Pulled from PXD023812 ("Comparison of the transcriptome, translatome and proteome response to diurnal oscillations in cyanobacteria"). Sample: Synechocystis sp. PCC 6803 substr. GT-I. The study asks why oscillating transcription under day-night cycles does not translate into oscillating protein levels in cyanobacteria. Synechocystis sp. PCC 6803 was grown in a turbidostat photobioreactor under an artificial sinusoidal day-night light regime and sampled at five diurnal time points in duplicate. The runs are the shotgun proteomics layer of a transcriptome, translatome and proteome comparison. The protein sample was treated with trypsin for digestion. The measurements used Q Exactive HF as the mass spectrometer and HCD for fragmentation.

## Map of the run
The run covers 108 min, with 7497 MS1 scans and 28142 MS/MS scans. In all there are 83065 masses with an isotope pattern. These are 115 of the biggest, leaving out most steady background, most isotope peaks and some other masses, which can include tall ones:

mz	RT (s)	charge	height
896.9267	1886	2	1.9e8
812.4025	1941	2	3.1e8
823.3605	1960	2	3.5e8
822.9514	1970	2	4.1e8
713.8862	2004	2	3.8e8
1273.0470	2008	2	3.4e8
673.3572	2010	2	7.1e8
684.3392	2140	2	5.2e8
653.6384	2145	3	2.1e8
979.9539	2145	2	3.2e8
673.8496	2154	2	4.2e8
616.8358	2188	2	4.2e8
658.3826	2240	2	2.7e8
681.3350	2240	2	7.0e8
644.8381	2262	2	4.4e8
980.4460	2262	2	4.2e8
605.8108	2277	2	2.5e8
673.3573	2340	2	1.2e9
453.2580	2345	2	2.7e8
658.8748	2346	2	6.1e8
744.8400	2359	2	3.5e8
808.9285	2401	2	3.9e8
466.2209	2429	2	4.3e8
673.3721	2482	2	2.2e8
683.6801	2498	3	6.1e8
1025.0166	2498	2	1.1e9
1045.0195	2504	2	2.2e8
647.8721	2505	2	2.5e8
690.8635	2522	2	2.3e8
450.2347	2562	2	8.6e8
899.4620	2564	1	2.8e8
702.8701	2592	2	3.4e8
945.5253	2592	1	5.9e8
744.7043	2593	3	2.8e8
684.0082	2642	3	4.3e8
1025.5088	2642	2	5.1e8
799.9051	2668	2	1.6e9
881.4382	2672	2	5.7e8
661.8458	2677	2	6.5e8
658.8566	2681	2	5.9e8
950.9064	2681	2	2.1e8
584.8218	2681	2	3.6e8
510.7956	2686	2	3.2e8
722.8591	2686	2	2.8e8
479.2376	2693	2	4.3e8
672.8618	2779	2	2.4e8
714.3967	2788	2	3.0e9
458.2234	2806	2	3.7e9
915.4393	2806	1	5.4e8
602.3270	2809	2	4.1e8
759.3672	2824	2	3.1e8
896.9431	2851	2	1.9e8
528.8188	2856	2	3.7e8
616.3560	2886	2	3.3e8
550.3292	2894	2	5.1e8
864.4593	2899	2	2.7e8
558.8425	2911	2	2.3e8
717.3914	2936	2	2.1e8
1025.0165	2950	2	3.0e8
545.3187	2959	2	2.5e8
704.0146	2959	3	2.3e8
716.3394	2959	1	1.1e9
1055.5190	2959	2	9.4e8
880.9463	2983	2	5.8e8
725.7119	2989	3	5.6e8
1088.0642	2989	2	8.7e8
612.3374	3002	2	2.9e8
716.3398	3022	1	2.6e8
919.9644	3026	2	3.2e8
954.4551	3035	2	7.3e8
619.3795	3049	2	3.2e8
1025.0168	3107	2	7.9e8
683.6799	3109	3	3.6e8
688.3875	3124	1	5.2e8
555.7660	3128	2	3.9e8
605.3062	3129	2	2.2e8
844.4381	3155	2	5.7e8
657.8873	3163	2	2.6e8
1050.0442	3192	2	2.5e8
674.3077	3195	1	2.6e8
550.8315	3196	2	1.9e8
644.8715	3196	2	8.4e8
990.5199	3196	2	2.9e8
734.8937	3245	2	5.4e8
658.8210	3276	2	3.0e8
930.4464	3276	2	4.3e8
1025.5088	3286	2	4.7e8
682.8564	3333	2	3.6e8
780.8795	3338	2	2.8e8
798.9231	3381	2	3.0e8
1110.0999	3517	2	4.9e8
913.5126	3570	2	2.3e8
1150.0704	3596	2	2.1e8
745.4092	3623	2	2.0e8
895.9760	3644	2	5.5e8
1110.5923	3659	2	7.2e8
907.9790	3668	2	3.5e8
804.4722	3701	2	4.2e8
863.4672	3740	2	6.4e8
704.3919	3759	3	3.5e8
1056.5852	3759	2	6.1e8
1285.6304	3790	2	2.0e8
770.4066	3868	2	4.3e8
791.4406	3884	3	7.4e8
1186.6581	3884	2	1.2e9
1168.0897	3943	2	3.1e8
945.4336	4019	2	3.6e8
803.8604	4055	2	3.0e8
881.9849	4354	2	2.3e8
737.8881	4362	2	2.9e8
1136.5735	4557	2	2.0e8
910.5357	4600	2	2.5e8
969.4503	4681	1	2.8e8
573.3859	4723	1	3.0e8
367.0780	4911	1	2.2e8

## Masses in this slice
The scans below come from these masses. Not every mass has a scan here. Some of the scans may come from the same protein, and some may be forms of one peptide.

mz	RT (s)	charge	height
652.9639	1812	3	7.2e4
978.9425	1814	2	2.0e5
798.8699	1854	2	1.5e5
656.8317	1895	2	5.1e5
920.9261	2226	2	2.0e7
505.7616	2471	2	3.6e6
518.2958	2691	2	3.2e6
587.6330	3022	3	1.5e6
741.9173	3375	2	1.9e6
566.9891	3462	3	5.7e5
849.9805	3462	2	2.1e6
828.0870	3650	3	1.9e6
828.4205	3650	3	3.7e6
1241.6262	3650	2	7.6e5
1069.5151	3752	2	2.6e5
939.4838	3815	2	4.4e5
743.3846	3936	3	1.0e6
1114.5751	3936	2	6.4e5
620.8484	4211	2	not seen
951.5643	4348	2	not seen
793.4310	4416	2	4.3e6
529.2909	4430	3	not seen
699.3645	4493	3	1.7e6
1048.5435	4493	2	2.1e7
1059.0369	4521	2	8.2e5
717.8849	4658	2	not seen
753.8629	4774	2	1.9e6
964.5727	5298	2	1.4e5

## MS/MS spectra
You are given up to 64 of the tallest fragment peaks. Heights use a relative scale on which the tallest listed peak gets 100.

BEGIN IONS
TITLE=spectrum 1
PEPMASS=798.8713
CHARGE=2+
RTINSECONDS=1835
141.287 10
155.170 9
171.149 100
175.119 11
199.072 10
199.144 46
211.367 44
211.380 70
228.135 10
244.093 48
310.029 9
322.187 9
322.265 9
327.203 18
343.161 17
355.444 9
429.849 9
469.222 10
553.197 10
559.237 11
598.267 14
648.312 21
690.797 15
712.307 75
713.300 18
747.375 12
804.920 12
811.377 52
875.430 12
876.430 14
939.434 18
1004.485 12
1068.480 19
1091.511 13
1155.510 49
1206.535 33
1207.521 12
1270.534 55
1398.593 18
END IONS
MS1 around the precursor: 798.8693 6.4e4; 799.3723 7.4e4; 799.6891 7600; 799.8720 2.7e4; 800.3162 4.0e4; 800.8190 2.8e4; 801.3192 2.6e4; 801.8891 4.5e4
Annotation: 171.149 (a2), 175.119 (y1), 199.144 (b2), 228.135 (internal-VQ), 244.093 (internal-QD), 322.187 (y2), 327.203 (b3), 343.161 (internal-VQD), 469.222 (y3), 598.267 (y4), 648.312 (y5-CH4SO), 690.797 (y11-H2O 2+), 712.307 (y5), 747.375 (y6-CH4SO), 811.377 (y6), 939.434 (y7), 1004.485 (y8-CH4SO), 1068.480 (y8), 1091.511 (y9-CH4SO), 1155.510 (y9), 1206.535 (y10-CH4SO), 1270.534 (y10), 1398.593 (y11)
Sequence: VVQDSEQVNEM[Oxidation]FR, near certain
Protein: Sensory transduction histidine kinase (slr0073, Q55788)

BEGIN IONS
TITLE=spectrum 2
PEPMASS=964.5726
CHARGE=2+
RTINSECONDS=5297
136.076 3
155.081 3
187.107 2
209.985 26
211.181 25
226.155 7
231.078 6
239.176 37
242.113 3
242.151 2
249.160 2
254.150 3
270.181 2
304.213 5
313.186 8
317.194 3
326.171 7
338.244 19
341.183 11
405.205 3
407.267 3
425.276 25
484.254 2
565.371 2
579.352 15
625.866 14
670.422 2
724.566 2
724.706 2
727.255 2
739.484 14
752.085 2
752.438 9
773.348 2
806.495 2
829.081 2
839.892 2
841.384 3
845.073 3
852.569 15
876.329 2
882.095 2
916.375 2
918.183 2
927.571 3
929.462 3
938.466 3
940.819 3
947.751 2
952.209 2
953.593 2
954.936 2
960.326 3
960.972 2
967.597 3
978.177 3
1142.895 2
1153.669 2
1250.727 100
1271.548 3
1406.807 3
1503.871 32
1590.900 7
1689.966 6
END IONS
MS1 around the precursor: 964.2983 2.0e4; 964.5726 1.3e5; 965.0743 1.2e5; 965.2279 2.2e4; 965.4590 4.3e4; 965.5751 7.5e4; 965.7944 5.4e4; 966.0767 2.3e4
Annotation: 155.081 (internal-PG), 187.107 (internal-VS), 211.181 (a2), 239.176 (b2), 242.113 (internal-SPG), 242.151 (internal-VAA), 254.150 (internal-PGV), 317.194 (y3), 326.171 (internal-DIP), 338.244 (b3), 341.183 (internal-VSPG), 407.267 (b4-H2O), 425.276 (b4), 565.371 (internal-PLLVAA), 579.352 (b6), 625.866 (y11 2+), 739.484 (y7), 752.438 (y14 2+), 852.569 (y8), 967.597 (y9), 1153.669 (y10), 1250.727 (y11), 1406.807 (y13), 1503.871 (y14), 1590.900 (y15), 1689.966 (y16)
Sequence: [Delta:H(2)C(2)]-IVVSPGVPWDIPLLVAAR, very likely
Protein: UDP-N-acetylmuramoylalanine--D-glutamate ligase (murD, P73668)

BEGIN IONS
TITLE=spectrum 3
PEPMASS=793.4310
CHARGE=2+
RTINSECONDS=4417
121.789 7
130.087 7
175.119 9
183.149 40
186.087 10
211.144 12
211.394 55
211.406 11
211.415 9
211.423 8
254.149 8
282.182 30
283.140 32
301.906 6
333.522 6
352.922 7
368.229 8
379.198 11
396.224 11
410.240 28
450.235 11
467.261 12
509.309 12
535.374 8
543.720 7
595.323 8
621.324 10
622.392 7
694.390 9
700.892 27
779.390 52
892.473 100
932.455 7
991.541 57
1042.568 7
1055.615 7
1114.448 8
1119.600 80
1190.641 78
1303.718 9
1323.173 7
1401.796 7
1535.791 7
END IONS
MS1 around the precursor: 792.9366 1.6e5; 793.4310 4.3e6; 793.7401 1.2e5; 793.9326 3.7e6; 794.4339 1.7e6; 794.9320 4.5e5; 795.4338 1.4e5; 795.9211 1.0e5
Annotation: 175.119 (y1), 183.149 (internal-PL-CO), 186.087 (b2), 211.144 (internal-PL), 282.182 (internal-PLA), 283.140 (b3), 368.229 (a4), 379.198 (b4-NH3), 396.224 (b4), 410.240 (internal-PLAQ), 450.235 (b5-NH3), 467.261 (b5), 509.309 (internal-PLAQV), 595.323 (b6), 621.324 (y5), 622.392 (internal-PLAQVL), 694.390 (b7), 700.892 (y13 2+), 779.390 (y7), 892.473 (y8), 991.541 (y9), 1119.600 (y10), 1190.641 (y11), 1303.718 (y12)
Sequence: ANPLAQVLSAAMMLR, near certain
Protein: 3-isopropylmalate dehydrogenase (leuB, P73960)

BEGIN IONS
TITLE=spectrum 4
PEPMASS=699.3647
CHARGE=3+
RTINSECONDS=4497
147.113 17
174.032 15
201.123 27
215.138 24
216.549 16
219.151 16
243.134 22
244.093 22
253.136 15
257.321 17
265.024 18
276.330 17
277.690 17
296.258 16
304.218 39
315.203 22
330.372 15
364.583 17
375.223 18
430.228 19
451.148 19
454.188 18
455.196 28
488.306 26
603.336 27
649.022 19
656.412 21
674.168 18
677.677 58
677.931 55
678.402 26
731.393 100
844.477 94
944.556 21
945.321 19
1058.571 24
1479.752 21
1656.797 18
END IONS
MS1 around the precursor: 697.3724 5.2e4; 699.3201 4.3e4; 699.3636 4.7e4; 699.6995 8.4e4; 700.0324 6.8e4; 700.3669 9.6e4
Annotation: 147.113 (y1), 215.138 (a2), 243.134 (b2), 375.223 (y3), 451.148 (internal-N[Deamidated]GYD), 488.306 (y4), 603.336 (y5), 731.393 (y6), 844.477 (y7), 1058.571 (y9)
Sequence: LESLFLN[Deamidated]GYDVLQDLVEK, very likely
Protein: Sensory transduction histidine kinase (slr0073, Q55788)

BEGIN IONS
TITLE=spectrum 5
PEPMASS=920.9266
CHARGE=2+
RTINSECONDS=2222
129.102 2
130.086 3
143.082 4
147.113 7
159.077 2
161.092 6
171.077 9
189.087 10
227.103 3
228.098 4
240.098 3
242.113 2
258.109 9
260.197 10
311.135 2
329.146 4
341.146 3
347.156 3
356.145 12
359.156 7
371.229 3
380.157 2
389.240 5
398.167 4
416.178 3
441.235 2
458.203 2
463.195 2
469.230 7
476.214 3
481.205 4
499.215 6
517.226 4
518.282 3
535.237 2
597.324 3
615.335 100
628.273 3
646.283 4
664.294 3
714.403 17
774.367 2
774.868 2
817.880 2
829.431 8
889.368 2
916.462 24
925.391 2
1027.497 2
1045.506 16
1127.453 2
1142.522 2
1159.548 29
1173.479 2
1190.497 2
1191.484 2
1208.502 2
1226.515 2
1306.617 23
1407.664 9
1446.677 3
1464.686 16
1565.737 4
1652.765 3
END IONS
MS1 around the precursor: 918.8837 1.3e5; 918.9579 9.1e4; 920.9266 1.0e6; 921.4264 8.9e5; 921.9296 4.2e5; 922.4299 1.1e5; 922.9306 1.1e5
Annotation: 129.102 (y1-H2O), 130.086 (y1-NH3), 147.113 (y1), 159.077 (internal-TG), 161.092 (a2), 171.077 (b2-H2O), 189.087 (b2), 227.103 (internal-PE), 258.109 (b3-H2O), 260.197 (y2), 347.156 (internal-TSTG), 356.145 (internal-PEE), 359.156 (b4-H2O), 371.229 (y3-H2O), 389.240 (y3), 416.178 (b5-H2O), 469.230 (internal-PEEI), 517.226 (b6-H2O), 518.282 (y4), 535.237 (b6), 597.324 (y5-H2O), 615.335 (y5), 664.294 (b7-H2O), 714.403 (y6), 774.367 (y14-H2O 2+), 774.868 (y14-H2O 2+ isotope), 817.880 (y15-H2O 2+), 829.431 (y7), 916.462 (y8), 925.391 (b9), 1027.497 (y9-H2O), 1045.506 (y9), 1127.453 (b11), 1142.522 (y10-NH3), 1159.548 (y10), 1208.502 (b12-H2O), 1226.515 (b12), 1306.617 (y11), 1407.664 (y12), 1446.677 (y13-H2O), 1464.686 (y13), 1565.737 (y14), 1652.765 (y15)
Sequence: STSTGTFNESDVPEEIK, near certain
Protein: Sensory transduction histidine kinase (slr0073, Q55788)

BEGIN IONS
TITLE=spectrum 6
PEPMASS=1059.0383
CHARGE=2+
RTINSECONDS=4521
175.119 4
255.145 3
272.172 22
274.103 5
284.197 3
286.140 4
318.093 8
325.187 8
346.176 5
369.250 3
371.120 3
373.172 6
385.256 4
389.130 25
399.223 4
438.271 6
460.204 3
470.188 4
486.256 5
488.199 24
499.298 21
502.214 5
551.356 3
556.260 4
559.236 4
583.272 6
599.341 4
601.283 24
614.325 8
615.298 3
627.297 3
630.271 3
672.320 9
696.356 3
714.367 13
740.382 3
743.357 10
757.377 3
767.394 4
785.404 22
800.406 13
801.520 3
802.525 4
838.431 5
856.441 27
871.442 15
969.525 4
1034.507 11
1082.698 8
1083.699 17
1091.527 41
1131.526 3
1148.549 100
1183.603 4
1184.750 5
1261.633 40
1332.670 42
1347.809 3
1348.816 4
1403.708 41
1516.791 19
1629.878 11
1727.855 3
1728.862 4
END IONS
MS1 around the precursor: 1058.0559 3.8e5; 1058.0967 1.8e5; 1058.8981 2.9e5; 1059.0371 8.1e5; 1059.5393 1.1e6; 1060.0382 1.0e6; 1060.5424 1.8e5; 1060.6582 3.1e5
Annotation: 175.119 (y1), 255.145 (y2-NH3), 272.172 (y2), 274.103 (internal-SDA), 284.197 (internal-AVL), 286.140 (internal-DAV), 318.093 (b3), 325.187 (internal-NLP), 369.250 (internal-LLAA), 371.120 (b4-H2O), 373.172 (internal-SDAV), 385.256 (y3), 389.130 (b4), 399.223 (internal-DAVL), 460.204 (a5), 470.188 (b5-H2O), 488.199 (b5), 499.298 (y4), 583.272 (b6-H2O), 601.283 (b6), 614.325 (y5), 696.356 (b7-H2O), 714.367 (b7), 767.394 (b8-H2O), 785.404 (b8), 800.406 (y6), 838.431 (b9-H2O), 856.441 (b9), 871.442 (y7), 969.525 (b10), 1034.507 (y8), 1091.527 (y9), 1131.526 (y10-NH3), 1148.549 (y10), 1261.633 (y11), 1332.670 (y12), 1403.708 (y13), 1516.791 (y14), 1629.878 (y15)
Sequence: DSDAVLLAAIGGYAWDNLPR, near certain
Protein: 3-isopropylmalate dehydrogenase (leuB, P73960)

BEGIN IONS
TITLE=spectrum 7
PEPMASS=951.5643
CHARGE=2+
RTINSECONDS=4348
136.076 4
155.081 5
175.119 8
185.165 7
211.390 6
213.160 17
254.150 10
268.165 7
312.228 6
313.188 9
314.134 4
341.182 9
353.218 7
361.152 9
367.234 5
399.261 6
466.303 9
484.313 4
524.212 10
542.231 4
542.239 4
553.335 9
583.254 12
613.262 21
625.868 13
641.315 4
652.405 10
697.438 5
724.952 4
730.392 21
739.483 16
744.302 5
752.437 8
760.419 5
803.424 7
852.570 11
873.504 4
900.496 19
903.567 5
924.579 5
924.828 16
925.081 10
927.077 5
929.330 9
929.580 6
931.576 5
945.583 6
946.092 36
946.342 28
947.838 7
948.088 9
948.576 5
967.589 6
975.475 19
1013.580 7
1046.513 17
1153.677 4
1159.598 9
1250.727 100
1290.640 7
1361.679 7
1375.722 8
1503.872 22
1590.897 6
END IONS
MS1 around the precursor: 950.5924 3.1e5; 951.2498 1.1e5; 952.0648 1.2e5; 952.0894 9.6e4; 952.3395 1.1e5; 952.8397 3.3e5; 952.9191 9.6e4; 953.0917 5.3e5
Compared with scan 2, the neutral mass is about 26.02 Da lighter. Shared peaks include scan 2's y8, y9, y10, y11, y11 2+, y14, y14 2+ and y15. Moved by the same mass: that scan's b2 to 213.160, b3 to 312.228, b4 to 399.261, b6 to 553.335.
Annotation: 175.119 (y1), 185.165 (a2), 213.160 (b2), 254.150 (internal-PGV), 312.228 (b3), 341.182 (internal-VSPG), 399.261 (b4), 553.335 (b6), 625.868 (y11 2+), 652.405 (b7), 739.483 (y7), 752.437 (y14 2+), 852.570 (y8), 967.589 (y9), 1153.677 (y10), 1250.727 (y11), 1503.872 (y14), 1590.897 (y15)
Sequence: IVVSPGVPWDIPLLVAAR, near certain
Protein: UDP-N-acetylmuramoylalanine--D-glutamate ligase (murD, P73668)

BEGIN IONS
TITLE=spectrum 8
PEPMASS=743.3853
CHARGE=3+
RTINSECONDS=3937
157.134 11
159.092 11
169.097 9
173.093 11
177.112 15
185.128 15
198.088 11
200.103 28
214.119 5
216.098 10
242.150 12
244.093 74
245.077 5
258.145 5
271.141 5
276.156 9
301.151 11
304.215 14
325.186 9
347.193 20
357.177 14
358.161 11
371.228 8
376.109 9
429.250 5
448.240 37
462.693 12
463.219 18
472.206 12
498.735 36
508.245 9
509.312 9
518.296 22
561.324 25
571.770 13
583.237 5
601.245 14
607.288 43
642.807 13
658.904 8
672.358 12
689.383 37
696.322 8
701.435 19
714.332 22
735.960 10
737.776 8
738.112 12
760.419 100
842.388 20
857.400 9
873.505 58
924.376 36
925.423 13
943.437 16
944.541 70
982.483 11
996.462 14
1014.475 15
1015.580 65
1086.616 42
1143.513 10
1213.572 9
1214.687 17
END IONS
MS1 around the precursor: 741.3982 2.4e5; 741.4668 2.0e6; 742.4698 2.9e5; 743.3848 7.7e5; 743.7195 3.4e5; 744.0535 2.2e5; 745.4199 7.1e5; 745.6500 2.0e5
Annotation: 157.134 (internal-AL-CO), 173.093 (internal-TA), 185.128 (internal-AL), 200.103 (internal-AQ), 214.119 (internal-AAA), 216.098 (a2), 242.150 (internal-QL), 244.093 (b2), 245.077 (internal-DE), 258.145 (y2-H2O), 271.141 (internal-AQA), 276.156 (y2), 301.151 (internal-QTA), 347.193 (y3), 357.177 (b3), 358.161 (internal-LDE), 448.240 (y4), 472.206 (b4), 561.324 (y5), 583.237 (b5-H2O), 601.245 (b5), 672.358 (y6-NH3), 689.383 (y6), 696.322 (b6-H2O), 714.332 (b6), 760.419 (y7), 842.388 (b7), 873.505 (y8), 925.423 (b8-H2O), 943.437 (b8), 944.541 (y9), 996.462 (b9-H2O), 1014.475 (b9), 1015.580 (y10), 1086.616 (y11), 1213.572 (b11)
Sequence: N[Deamidated]QLDELQTAQAAALAQLTAEK, very likely
Protein: Sll1665 protein (sll1665, P72805)

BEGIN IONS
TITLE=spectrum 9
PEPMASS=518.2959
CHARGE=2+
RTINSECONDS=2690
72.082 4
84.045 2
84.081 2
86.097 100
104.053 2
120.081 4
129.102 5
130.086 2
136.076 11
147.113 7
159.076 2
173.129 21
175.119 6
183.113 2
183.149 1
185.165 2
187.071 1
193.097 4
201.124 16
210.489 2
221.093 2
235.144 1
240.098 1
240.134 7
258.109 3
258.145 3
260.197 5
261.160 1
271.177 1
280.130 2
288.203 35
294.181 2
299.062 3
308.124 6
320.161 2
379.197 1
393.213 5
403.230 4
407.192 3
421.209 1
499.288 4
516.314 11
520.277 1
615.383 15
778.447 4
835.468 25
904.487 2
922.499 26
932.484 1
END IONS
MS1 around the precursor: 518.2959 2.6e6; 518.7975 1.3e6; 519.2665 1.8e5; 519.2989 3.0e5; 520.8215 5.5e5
Annotation: 72.082 (immonium V), 86.097 (immonium L/I), 136.076 (immonium Y), 173.129 (a2), 175.119 (y1), 183.113 (b2-H2O), 193.097 (internal-GY-CO), 201.124 (b2), 221.093 (internal-GY), 240.134 (b3-H2O), 258.145 (b3), 271.177 (y2-NH3), 288.203 (y2), 308.124 (internal-SGY), 320.161 (internal-GYV), 393.213 (a4), 403.230 (y3), 407.192 (internal-SGYV), 421.209 (b4), 499.288 (y4-NH3), 516.314 (y4), 520.277 (b5), 615.383 (y5), 778.447 (y6), 835.468 (y7), 904.487 (y8-H2O), 922.499 (y8)
Sequence: ISGYVLDLR, near certain
Protein: Carboxyl-terminal-processing protease (ctpB, P75023)

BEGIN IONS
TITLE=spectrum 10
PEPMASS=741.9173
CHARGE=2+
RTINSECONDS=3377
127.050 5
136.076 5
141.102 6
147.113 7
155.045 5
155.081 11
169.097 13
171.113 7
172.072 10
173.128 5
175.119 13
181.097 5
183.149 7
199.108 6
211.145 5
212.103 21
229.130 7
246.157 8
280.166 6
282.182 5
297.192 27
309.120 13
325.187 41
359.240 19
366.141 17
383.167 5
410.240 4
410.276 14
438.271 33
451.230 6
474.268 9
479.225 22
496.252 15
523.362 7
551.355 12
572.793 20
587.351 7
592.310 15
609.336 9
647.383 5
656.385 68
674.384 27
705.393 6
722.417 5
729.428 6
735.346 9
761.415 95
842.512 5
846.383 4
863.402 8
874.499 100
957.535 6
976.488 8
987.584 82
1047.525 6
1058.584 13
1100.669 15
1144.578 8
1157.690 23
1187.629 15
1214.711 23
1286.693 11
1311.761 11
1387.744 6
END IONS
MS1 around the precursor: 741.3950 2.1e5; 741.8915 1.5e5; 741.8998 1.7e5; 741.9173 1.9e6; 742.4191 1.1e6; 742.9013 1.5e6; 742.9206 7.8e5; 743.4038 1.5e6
Annotation: 155.045 (b2-NH3), 155.081 (internal-PG), 171.113 (internal-GL), 172.072 (b2), 175.119 (y1), 212.103 (internal-NP), 229.130 (y2-NH3), 246.157 (y2), 309.120 (b4-NH3), 325.187 (internal-PGGL), 359.240 (y3), 366.141 (b5-NH3), 383.167 (b5), 438.271 (internal-PGGLL), 474.268 (y4), 479.225 (b6-NH3), 496.252 (b6), 551.355 (internal-PGGLLL), 587.351 (y5), 592.310 (b7-NH3), 609.336 (b7), 647.383 (y13-H2O 2+), 656.385 (y13 2+), 674.384 (y6), 705.393 (b8-NH3), 722.417 (b8), 761.415 (y7), 874.499 (y8), 987.584 (y9), 1100.669 (y10), 1157.690 (y11), 1214.711 (y12), 1311.761 (y13)
Sequence: GNPGGLLLSSIDIAR, near certain
Protein: Carboxyl-terminal-processing protease (ctpB, P75023)
Probable second peptide in the scan: PTVETDLAQILER [z=2] - 199.108 (b2), 729.428 (y6), 842.512 (y7), 957.535 (y8), 1058.584 (y9), 1187.629 (y10), 1286.693 (y11), 1387.744 (y12)

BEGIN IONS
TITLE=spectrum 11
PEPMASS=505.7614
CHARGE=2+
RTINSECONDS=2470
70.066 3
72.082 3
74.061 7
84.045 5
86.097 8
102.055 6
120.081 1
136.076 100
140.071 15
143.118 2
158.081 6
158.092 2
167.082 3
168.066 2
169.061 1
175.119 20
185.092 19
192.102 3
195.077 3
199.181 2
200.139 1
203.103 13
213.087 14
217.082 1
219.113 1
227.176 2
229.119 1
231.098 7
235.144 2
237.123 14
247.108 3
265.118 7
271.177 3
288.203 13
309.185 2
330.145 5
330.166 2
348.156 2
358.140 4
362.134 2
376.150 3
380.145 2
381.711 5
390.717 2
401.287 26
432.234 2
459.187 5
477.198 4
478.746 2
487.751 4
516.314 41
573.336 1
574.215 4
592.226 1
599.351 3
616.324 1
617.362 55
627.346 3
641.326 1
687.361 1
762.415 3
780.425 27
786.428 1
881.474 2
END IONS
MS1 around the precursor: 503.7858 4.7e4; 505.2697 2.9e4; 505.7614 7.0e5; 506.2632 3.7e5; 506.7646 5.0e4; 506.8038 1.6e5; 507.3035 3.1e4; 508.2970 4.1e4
Annotation: 74.061 (immonium T), 84.045 (immonium E-H2O), 86.097 (immonium L/I), 102.055 (a1), 136.076 (immonium Y), 158.092 (y1-NH3), 175.119 (y1), 199.181 (internal-LL-CO), 203.103 (a2), 213.087 (b2-H2O), 217.082 (internal-TD), 227.176 (internal-LL), 229.119 (internal-DL), 231.098 (b2), 237.123 (internal-TY-CO), 247.108 (internal-TY-H2O), 265.118 (internal-TY), 271.177 (y2-NH3), 288.203 (y2), 309.185 (y5 2+), 330.166 (internal-TDL), 362.134 (internal-YTD-H2O), 376.150 (b3-H2O), 380.145 (internal-YTD), 381.711 (y6-H2O 2+), 390.717 (y6 2+), 401.287 (y3), 432.234 (y7-H2O 2+), 477.198 (b4-H2O), 516.314 (y4), 592.226 (b5-H2O), 599.351 (y5-H2O), 617.362 (y5), 762.415 (y6-H2O), 780.425 (y6), 881.474 (y7)
Sequence: ETYTDLLR, near certain
Protein: Diaminopimelate decarboxylase (lysA, Q55484)

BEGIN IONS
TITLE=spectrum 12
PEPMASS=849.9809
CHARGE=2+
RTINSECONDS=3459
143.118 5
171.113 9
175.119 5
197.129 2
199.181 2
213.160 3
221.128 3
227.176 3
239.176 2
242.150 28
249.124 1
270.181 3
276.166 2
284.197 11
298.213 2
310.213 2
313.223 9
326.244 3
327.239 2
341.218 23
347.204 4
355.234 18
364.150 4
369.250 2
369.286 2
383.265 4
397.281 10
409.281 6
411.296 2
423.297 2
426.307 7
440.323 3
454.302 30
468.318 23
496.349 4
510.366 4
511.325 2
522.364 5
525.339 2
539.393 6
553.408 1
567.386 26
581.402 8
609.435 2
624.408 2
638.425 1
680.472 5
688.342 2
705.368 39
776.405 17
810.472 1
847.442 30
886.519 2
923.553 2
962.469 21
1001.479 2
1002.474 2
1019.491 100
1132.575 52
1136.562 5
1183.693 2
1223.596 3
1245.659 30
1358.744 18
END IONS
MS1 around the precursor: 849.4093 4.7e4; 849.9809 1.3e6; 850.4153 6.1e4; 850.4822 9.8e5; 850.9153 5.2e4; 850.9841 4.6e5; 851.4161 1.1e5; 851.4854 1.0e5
Annotation: 143.118 (a2), 171.113 (b2), 175.119 (y1), 199.181 (internal-LL-CO), 213.160 (internal-VL), 227.176 (internal-LL), 242.150 (b3), 270.181 (internal-VAV), 276.166 (y2), 284.197 (internal-AVL), 313.223 (a4), 326.244 (internal-VLL), 341.218 (b4), 347.204 (y3), 383.265 (internal-VAVL), 397.281 (internal-AVLL), 426.307 (a5), 454.302 (b5), 539.393 (a6), 567.386 (b6), 680.472 (b7), 688.342 (y6-NH3), 705.368 (y6), 776.405 (y7), 847.442 (y8), 923.553 (b10), 962.469 (y9), 1001.479 (y10-H2O), 1019.491 (y10), 1132.575 (y11), 1245.659 (y12), 1358.744 (y13)
Sequence: AVAVLLIGDAAPNFATR, near certain
Protein: UDP-N-acetylmuramoylalanine--D-glutamate ligase (murD, P73668)

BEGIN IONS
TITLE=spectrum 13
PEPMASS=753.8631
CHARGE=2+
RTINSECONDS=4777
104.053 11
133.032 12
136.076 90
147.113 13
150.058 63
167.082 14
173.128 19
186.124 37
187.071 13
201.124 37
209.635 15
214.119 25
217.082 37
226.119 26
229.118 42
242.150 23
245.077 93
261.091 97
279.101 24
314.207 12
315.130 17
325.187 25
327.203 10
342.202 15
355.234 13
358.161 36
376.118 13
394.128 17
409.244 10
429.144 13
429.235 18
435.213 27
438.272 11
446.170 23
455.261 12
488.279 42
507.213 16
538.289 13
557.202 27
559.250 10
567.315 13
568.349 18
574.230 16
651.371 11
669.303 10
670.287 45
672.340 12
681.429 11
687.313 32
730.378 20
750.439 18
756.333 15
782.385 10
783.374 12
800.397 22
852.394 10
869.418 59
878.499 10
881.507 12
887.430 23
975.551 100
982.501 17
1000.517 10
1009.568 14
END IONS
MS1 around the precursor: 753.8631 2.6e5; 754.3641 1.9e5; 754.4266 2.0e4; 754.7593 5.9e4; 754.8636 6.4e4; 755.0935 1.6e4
Annotation: 104.053 (immonium M), 150.058 (y1), 261.091 (y2-H2O), 279.101 (y2), 314.207 (internal-LLS), 315.130 (internal-GEQ), 342.202 (internal-ILD), 355.234 (internal-QLL), 358.161 (internal-LDE), 376.118 (y3-H2O), 394.128 (y3), 429.144 (b4-NH3), 429.235 (internal-SILD), 446.170 (b4), 507.213 (y4), 557.202 (b5-NH3), 574.230 (b5), 669.303 (b6-H2O), 670.287 (b6-NH3), 687.313 (b6), 782.385 (b7-H2O), 783.374 (b7-NH3), 800.397 (b7), 869.418 (b8-H2O), 887.430 (b8), 982.501 (b9-H2O), 1000.517 (b9)
Sequence: QMGEQLLSILDEM, near certain
Protein: 3-isopropylmalate dehydrogenase (leuB, P73960)
Probable second peptide in the scan: NVLQLIEAAGYLPQVIEYVK [z=3] - 147.113 (y1), 214.119 (b2), 327.203 (b3), 409.244 (y3), 455.261 (b4), 538.289 (y4), 568.349 (b5), 651.371 (y5), 681.429 (b6), 750.439 (y6), 878.499 (y7), 881.507 (b8), 975.551 (y8), 1009.568 (b10)

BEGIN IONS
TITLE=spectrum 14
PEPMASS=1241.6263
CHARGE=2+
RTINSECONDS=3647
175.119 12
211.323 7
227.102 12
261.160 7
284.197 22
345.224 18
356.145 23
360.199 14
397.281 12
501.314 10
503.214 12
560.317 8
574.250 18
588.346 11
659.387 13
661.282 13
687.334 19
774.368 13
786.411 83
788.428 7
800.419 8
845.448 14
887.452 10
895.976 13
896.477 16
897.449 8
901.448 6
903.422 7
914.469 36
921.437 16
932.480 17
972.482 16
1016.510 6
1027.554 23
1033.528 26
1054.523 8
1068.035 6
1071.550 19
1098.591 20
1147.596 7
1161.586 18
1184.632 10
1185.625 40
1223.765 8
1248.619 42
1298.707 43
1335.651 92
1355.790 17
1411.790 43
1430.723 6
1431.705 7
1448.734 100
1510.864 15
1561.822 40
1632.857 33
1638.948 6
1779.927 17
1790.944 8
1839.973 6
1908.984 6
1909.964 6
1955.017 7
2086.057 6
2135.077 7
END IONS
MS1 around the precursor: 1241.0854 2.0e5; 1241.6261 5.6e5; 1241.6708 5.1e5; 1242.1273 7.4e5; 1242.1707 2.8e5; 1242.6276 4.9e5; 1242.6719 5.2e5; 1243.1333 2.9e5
Annotation: 175.119 (y1), 227.102 (internal-PE), 261.160 (b2), 345.224 (y3), 356.145 (internal-PEE), 501.314 (y5), 503.214 (internal-PEEF), 574.250 (internal-PEEFA), 588.346 (y6), 659.387 (y7), 687.334 (internal-PEEFAI), 788.428 (y8), 845.448 (y9), 903.422 (b8-H2O), 914.469 (y10-H2O), 921.437 (b8), 932.480 (y10), 1016.510 (b9-H2O), 1033.528 (y11), 1068.035 (y21 2+), 1147.596 (b10), 1161.586 (y12), 1248.619 (y13), 1335.651 (y14), 1430.723 (y15-H2O), 1431.705 (b13-H2O), 1448.734 (y15), 1561.822 (y16), 1632.857 (y17), 1779.927 (y18), 1908.984 (y19), 2135.077 (y21)
Sequence: FLSPEEFAILSSQTSGEASGVGIR, near certain
Protein: Carboxyl-terminal-processing protease (ctpB, P75023)

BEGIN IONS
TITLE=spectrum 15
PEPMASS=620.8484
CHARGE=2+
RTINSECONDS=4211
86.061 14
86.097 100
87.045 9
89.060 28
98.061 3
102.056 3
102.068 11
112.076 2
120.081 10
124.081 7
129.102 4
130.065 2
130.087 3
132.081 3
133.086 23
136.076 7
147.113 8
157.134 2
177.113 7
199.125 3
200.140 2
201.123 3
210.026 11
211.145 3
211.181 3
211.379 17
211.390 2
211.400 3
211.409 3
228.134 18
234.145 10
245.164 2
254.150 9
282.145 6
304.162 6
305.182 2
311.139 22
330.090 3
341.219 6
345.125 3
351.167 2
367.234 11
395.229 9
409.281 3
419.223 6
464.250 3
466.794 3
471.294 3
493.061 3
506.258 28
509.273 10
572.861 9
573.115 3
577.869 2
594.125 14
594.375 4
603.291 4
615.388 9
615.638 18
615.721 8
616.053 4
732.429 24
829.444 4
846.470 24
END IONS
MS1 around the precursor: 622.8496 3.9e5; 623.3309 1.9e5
Annotation: 86.097 (immonium L/I), 129.102 (y1-H2O), 130.087 (y1-NH3), 147.113 (y1), 200.140 (internal-LN-CO), 201.123 (internal-LS), 228.134 (internal-LN), 234.145 (y2), 254.150 (a3), 282.145 (b3), 305.182 (y3), 341.219 (internal-ILN), 367.234 (a4), 395.229 (b4), 419.223 (y4), 506.258 (y5), 509.273 (b5), 732.429 (y7), 829.444 (y8-NH3), 846.470 (y8)
Sequence: [Gln->pyro-Glu]-QGILNLLSNASK, near certain
Protein: Circadian input-output histidine kinase CikA (sll1871, P74137)

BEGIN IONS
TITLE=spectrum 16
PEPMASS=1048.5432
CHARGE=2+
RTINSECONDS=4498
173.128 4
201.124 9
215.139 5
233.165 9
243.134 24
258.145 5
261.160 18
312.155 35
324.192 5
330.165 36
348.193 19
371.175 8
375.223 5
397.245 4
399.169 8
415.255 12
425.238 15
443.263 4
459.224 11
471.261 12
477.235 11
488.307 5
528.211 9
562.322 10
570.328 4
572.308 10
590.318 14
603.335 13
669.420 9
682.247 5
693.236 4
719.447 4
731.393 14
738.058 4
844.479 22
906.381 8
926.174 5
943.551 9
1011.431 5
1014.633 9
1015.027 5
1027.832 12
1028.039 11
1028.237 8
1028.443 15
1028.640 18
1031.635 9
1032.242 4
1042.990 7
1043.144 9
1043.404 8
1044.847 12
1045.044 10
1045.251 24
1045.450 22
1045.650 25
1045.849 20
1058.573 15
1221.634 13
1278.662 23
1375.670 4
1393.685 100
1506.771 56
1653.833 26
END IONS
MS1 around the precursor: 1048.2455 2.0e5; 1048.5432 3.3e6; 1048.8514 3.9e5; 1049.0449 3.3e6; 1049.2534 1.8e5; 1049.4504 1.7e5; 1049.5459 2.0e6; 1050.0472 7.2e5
The same neutral mass as scan 4, at another charge and at about the same time. Shared peaks include scan 4's b2, y3, y4, y5, y6, y7 and y9.
Annotation: 173.128 (internal-SL-CO), 201.124 (internal-SL), 215.139 (a2), 233.165 (internal-LF-CO), 243.134 (b2), 258.145 (y2-H2O), 261.160 (internal-LF), 312.155 (b3-H2O), 330.165 (b3), 348.193 (internal-SLF), 375.223 (y3), 425.238 (b4-H2O), 477.235 (internal-ESLF), 488.307 (y4), 562.322 (a5), 572.308 (b5-H2O), 590.318 (b5), 603.335 (y5), 731.393 (y6), 844.479 (y7), 943.551 (y8), 1058.573 (y9), 1221.634 (y10), 1278.662 (y11), 1375.670 (y12-H2O), 1393.685 (y12), 1506.771 (y13), 1653.833 (y14)
Sequence: LESLFLN[Deamidated]GYDVLQDLVEK, near certain
Protein: Sensory transduction histidine kinase (slr0073, Q55788)

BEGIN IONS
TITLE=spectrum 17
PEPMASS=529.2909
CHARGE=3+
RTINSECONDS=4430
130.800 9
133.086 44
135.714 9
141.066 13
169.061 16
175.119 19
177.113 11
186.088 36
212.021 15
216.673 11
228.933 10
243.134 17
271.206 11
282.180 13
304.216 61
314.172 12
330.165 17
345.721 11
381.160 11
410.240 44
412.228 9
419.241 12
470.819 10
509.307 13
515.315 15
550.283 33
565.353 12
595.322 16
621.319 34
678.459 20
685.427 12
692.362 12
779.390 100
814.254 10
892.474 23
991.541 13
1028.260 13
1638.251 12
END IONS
Same neutral mass as scan 3, in a different charge state and at about the same time. The peaks in common include that scan's b2, b6, y1, y5, y7, y8 and y9.
Annotation: 169.061 (b2-NH3), 175.119 (y1), 186.088 (b2), 282.180 (internal-PLA), 410.240 (internal-PLAQ), 419.241 (y3), 509.307 (internal-PLAQV), 550.283 (y4), 595.322 (b6), 621.319 (y5), 692.362 (y6), 779.390 (y7), 892.474 (y8), 991.541 (y9)
Sequence: ANPLAQVLSAAMMLR, near certain
Protein: 3-isopropylmalate dehydrogenase (leuB, P73960)

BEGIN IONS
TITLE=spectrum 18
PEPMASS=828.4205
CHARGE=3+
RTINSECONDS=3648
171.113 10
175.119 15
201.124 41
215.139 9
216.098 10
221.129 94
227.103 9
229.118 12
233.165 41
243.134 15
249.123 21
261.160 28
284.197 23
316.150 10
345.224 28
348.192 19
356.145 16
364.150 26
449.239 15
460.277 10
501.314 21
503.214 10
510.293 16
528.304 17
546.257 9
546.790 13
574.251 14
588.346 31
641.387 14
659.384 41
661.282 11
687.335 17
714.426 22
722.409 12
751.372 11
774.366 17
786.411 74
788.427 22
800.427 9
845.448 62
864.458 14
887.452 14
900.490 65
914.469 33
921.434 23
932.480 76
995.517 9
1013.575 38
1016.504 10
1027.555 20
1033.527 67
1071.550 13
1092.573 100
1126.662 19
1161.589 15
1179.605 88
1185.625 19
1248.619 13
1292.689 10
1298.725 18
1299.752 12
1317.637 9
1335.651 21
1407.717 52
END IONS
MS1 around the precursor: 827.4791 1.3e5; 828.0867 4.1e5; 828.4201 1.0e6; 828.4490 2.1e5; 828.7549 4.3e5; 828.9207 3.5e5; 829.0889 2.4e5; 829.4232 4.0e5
Annotation: 175.119 (y1), 216.098 (internal-ASG), 233.165 (a2), 261.160 (b2), 345.224 (y3), 348.192 (b3), 356.145 (internal-PEE), 501.314 (y5), 503.214 (internal-PEEF), 574.251 (internal-PEEFA), 588.346 (y6), 659.384 (y7), 687.335 (internal-PEEFAI), 788.427 (y8), 845.448 (y9), 914.469 (y10-H2O), 921.434 (b8), 932.480 (y10), 1016.504 (b9-H2O), 1033.527 (y11), 1161.589 (y12), 1248.619 (y13), 1317.637 (y14-H2O), 1335.651 (y14)
Sequence: FLSPEEFAILSSQTSGEASGVGIR via the M+1 peak, near certain
Protein: Carboxyl-terminal-processing protease (ctpB, P75023)

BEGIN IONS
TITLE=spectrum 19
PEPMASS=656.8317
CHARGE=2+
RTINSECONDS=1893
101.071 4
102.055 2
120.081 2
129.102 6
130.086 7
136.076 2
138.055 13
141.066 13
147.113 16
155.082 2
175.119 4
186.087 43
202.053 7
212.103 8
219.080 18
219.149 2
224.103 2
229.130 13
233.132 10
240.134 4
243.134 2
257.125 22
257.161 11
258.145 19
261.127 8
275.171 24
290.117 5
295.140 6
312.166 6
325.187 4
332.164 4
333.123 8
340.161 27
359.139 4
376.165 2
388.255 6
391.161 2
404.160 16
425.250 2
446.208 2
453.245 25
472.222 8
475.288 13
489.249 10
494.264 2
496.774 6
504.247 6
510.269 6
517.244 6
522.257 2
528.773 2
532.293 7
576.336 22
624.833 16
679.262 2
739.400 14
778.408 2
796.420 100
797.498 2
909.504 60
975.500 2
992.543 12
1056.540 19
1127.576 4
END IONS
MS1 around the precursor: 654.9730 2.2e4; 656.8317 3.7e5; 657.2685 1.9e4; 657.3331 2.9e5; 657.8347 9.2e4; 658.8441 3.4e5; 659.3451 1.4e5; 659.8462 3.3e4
Annotation: 101.071 (immonium Q), 129.102 (y1-H2O), 130.086 (y1-NH3), 136.076 (immonium Y), 147.113 (y1), 186.087 (b3), 219.080 (internal-AM[Oxidation]), 229.130 (a4), 233.132 (internal-M[Oxidation]L-CO), 257.125 (b4), 257.161 (y2-H2O), 258.145 (y2-NH3), 261.127 (internal-M[Oxidation]L), 275.171 (y2), 290.117 (internal-AAM[Oxidation]), 332.164 (internal-AM[Oxidation]L), 340.161 (b5-CH4SO), 376.165 (a5), 388.255 (y3), 404.160 (b5), 453.245 (b6-CH4SO), 475.288 (y4), 489.249 (a6), 496.774 (y9-CH4SO 2+), 510.269 (b7-CH4SO), 517.244 (b6), 528.773 (y9 2+), 576.336 (y5), 624.833 (precursor-CH4SO 2+), 739.400 (y6), 778.408 (y7-H2O), 796.420 (y7), 909.504 (y8), 992.543 (y9-CH4SO), 1056.540 (y9), 1127.576 (y10)
Sequence: GGAAM[Oxidation]LGYTSIQK, near certain
Protein: Sensory transduction histidine kinase (slr0073, Q55788)

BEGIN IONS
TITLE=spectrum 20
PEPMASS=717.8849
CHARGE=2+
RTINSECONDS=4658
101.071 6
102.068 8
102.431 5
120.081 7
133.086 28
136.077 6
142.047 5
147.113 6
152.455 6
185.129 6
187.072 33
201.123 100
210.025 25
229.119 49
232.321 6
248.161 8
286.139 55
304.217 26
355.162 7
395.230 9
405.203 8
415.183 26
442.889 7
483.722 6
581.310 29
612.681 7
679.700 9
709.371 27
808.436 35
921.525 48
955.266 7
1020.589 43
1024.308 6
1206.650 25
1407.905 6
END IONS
Annotation: 101.071 (immonium Q), 120.081 (immonium F), 147.113 (y1), 187.072 (internal-GE), 201.123 (a2), 229.119 (b2), 248.161 (y2), 286.139 (b3), 395.230 (y3), 415.183 (b4), 581.310 (y4), 709.371 (y5), 808.436 (y6), 921.525 (y7), 1020.589 (y8), 1206.650 (y10)
Sequence: DLGEVLVQWFTK, near certain
Protein: Diaminopimelate decarboxylase (lysA, Q55484)

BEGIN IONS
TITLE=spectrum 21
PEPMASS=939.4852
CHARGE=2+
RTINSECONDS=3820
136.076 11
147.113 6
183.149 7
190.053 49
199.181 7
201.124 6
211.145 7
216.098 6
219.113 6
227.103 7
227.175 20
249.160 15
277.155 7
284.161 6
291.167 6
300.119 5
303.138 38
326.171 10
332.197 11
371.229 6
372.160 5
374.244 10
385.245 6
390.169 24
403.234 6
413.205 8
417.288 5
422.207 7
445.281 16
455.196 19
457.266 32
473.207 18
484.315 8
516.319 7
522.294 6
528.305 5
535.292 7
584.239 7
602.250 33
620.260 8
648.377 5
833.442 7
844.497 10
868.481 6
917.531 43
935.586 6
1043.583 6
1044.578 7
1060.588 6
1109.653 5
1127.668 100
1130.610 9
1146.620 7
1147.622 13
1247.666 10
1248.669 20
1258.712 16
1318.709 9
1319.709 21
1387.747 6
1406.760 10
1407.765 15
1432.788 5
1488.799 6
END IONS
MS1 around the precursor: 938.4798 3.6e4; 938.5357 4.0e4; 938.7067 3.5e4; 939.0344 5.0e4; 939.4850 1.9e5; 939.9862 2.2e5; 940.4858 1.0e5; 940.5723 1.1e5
Annotation: 147.113 (y1), 183.149 (internal-PL-CO), 190.053 (b1), 201.124 (internal-LS), 211.145 (internal-PL), 303.138 (b2), 326.171 (b3-CH4SO), 372.160 (b3-H2O), 390.169 (b3), 473.207 (b4-H2O), 602.250 (b5-H2O), 620.260 (b5), 917.531 (y9), 1109.653 (y11-H2O), 1127.668 (y11), 1258.712 (y12), 1387.747 (y13), 1488.799 (y14)
Sequence: [Acetyl]-M[Oxidation]LSTEMPLPTTGSTLLK, near certain
Protein: Diaminopimelate decarboxylase (lysA, Q55484)
Probable second peptide in the scan: ILFALATSNTPVILMGSK [z=2] - 227.175 (b2), 291.167 (y3), 374.244 (b3), 422.207 (y4), 445.281 (b4), 535.292 (y5), 648.377 (y6), 844.497 (y8), 1146.620 (y11), 1247.666 (y12), 1318.709 (y13)

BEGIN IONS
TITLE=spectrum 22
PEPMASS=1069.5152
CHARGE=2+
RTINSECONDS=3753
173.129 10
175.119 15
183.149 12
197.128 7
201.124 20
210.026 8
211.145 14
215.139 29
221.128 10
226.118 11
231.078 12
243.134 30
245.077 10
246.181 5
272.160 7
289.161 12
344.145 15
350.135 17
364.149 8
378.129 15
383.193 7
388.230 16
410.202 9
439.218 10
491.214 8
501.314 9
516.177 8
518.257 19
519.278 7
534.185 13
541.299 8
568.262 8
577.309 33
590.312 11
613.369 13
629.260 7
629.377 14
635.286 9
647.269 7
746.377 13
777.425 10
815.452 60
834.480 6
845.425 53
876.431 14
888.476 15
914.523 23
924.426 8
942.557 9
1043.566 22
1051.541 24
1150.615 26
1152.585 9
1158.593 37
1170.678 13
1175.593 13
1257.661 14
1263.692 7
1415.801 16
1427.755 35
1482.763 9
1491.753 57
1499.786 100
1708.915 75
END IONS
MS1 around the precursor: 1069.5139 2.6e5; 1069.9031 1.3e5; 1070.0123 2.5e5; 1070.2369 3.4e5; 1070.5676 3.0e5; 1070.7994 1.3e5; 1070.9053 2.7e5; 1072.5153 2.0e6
Annotation: 175.119 (y1), 516.177 (b5-H2O), 534.185 (b5), 577.309 (y5), 629.260 (b6-H2O), 647.269 (b6), 746.377 (y13 2+), 777.425 (y7), 1427.755 (y13-CH4SO), 1491.753 (y13)
Sequence: TDMDALPIEEM[Oxidation]VSLPFASR, very likely
Protein: Probable hydrolase sll0100 (sll0100, P54984)

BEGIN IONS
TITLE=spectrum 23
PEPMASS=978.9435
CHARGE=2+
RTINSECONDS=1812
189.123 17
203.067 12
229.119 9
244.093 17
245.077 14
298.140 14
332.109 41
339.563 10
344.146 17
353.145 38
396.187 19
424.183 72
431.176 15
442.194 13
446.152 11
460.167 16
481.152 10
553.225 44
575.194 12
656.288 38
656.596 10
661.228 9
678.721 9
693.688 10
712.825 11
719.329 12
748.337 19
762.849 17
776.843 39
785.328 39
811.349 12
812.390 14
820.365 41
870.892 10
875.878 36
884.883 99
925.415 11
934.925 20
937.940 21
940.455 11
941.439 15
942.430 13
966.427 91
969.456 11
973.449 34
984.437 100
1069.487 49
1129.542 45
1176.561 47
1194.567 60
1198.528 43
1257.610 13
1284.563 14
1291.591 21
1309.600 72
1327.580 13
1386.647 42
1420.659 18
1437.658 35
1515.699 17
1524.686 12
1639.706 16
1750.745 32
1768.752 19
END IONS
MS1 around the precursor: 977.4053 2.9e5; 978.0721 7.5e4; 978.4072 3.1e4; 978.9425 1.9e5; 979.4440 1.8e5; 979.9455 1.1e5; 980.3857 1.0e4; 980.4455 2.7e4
Annotation: 189.123 (y2), 203.067 (internal-SD), 229.119 (internal-LD), 244.093 (internal-DQ), 245.077 (internal-DE), 298.140 (internal-PAE), 332.109 (internal-SDE), 344.146 (internal-DEV), 353.145 (b4-H2O), 424.183 (b5-H2O), 431.176 (internal-SDEV), 442.194 (b5), 446.152 (internal-DQSD), 460.167 (internal-QSDE), 553.225 (b6-H2O), 656.288 (internal-PLDQSD), 719.329 (b13 2+), 762.849 (b14 2+), 811.349 (b15-H2O 2+), 820.365 (b15 2+), 870.892 (y16 2+), 875.878 (b16-H2O 2+), 884.883 (b16 2+), 925.415 (b17-H2O 2+), 966.427 (b9-H2O), 973.449 (y9), 984.437 (b9), 1129.542 (y10), 1176.561 (b11-H2O), 1194.567 (b11), 1257.610 (y11), 1291.591 (b12-H2O), 1309.600 (b12), 1386.647 (y12), 1420.659 (b13-NH3), 1437.658 (b13), 1515.699 (y13), 1524.686 (b14), 1639.706 (b15), 1750.745 (b16-H2O), 1768.752 (b16)
Sequence: ESGPAEEQRPLDQSDEVA, near certain
Protein: Sll1665 protein (sll1665, P72805)

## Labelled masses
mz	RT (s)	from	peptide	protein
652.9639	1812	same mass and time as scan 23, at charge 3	ESGPAEEQRPLDQSDEVA	Sll1665 protein (P72805)
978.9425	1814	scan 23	ESGPAEEQRPLDQSDEVA	Sll1665 protein (P72805)
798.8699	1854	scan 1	VVQDSEQVNEM[Oxidation]FR	Sensory transduction histidine kinase (Q55788)
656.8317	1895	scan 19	GGAAM[Oxidation]LGYTSIQK	Sensory transduction histidine kinase (Q55788)
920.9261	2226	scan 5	STSTGTFNESDVPEEIK	Sensory transduction histidine kinase (Q55788)
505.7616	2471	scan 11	ETYTDLLR	lysA
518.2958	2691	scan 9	ISGYVLDLR	ctpB
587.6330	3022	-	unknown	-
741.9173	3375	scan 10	GNPGGLLLSSIDIAR	ctpB
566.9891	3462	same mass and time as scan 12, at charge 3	AVAVLLIGDAAPNFATR	murD
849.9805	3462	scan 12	AVAVLLIGDAAPNFATR	murD
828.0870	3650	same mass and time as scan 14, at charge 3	FLSPEEFAILSSQTSGEASGVGIR	ctpB
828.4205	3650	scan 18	FLSPEEFAILSSQTSGEASGVGIR via the M+1 peak	ctpB
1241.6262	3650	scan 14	FLSPEEFAILSSQTSGEASGVGIR	ctpB
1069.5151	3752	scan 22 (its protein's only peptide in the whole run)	TDMDALPIEEM[Oxidation]VSLPFASR	sll0100 (rests on one peptide)
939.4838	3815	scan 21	[Acetyl]-M[Oxidation]LSTEMPLPTTGSTLLK	lysA
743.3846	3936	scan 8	N[Deamidated]QLDELQTAQAAALAQLTAEK	Sll1665 protein (P72805)
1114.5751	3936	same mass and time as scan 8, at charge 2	N[Deamidated]QLDELQTAQAAALAQLTAEK	Sll1665 protein (P72805)
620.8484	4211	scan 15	[Gln->pyro-Glu]-QGILNLLSNASK	Circadian input-output histidine kinase CikA (P74137)
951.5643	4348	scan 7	IVVSPGVPWDIPLLVAAR	murD
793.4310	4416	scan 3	ANPLAQVLSAAMMLR	leuB
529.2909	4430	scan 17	ANPLAQVLSAAMMLR	leuB
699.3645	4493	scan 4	LESLFLN[Deamidated]GYDVLQDLVEK	Sensory transduction histidine kinase (Q55788)
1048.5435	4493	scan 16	LESLFLN[Deamidated]GYDVLQDLVEK	Sensory transduction histidine kinase (Q55788)
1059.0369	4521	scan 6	DSDAVLLAAIGGYAWDNLPR	leuB
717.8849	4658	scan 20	DLGEVLVQWFTK	lysA
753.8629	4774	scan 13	QMGEQLLSILDEM	leuB
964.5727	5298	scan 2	[Delta:H(2)C(2)]-IVVSPGVPWDIPLLVAAR	murD

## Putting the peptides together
- Scans 1, 4, 5, 16 and 19: 4 peptides of Sensory transduction histidine kinase (slr0073, Q55788). These scans cover residues 44-56, 63-75, 98-115 and 166-182 of its 315 residues.
- Scans 2, 7 and 12: 2 peptides of UDP-N-acetylmuramoylalanine--D-glutamate ligase (murD, P73668). These scans cover residues 69-86 and 372-388 of its 452 residues.
- Scans 3, 6, 13 and 17: 3 peptides of 3-isopropylmalate dehydrogenase (leuB, P73960). These scans cover residues 67-86, 295-309 and 350-362 of its 362 residues.
- Scans 8 and 23: 2 peptides of Sll1665 protein (sll1665, P72805). These scans cover residues 80-100 and 112-129 of its 589 residues.
- Scans 9, 10, 14 and 18: 3 peptides of Carboxyl-terminal-processing protease (ctpB, P75023). These scans cover residues 124-147 and 273-296 of its 462 residues.
- Scans 11, 20 and 21: 3 peptides of Diaminopimelate decarboxylase (lysA, Q55484). These scans cover residues 1-17, 252-263 and 452-459 of its 469 residues.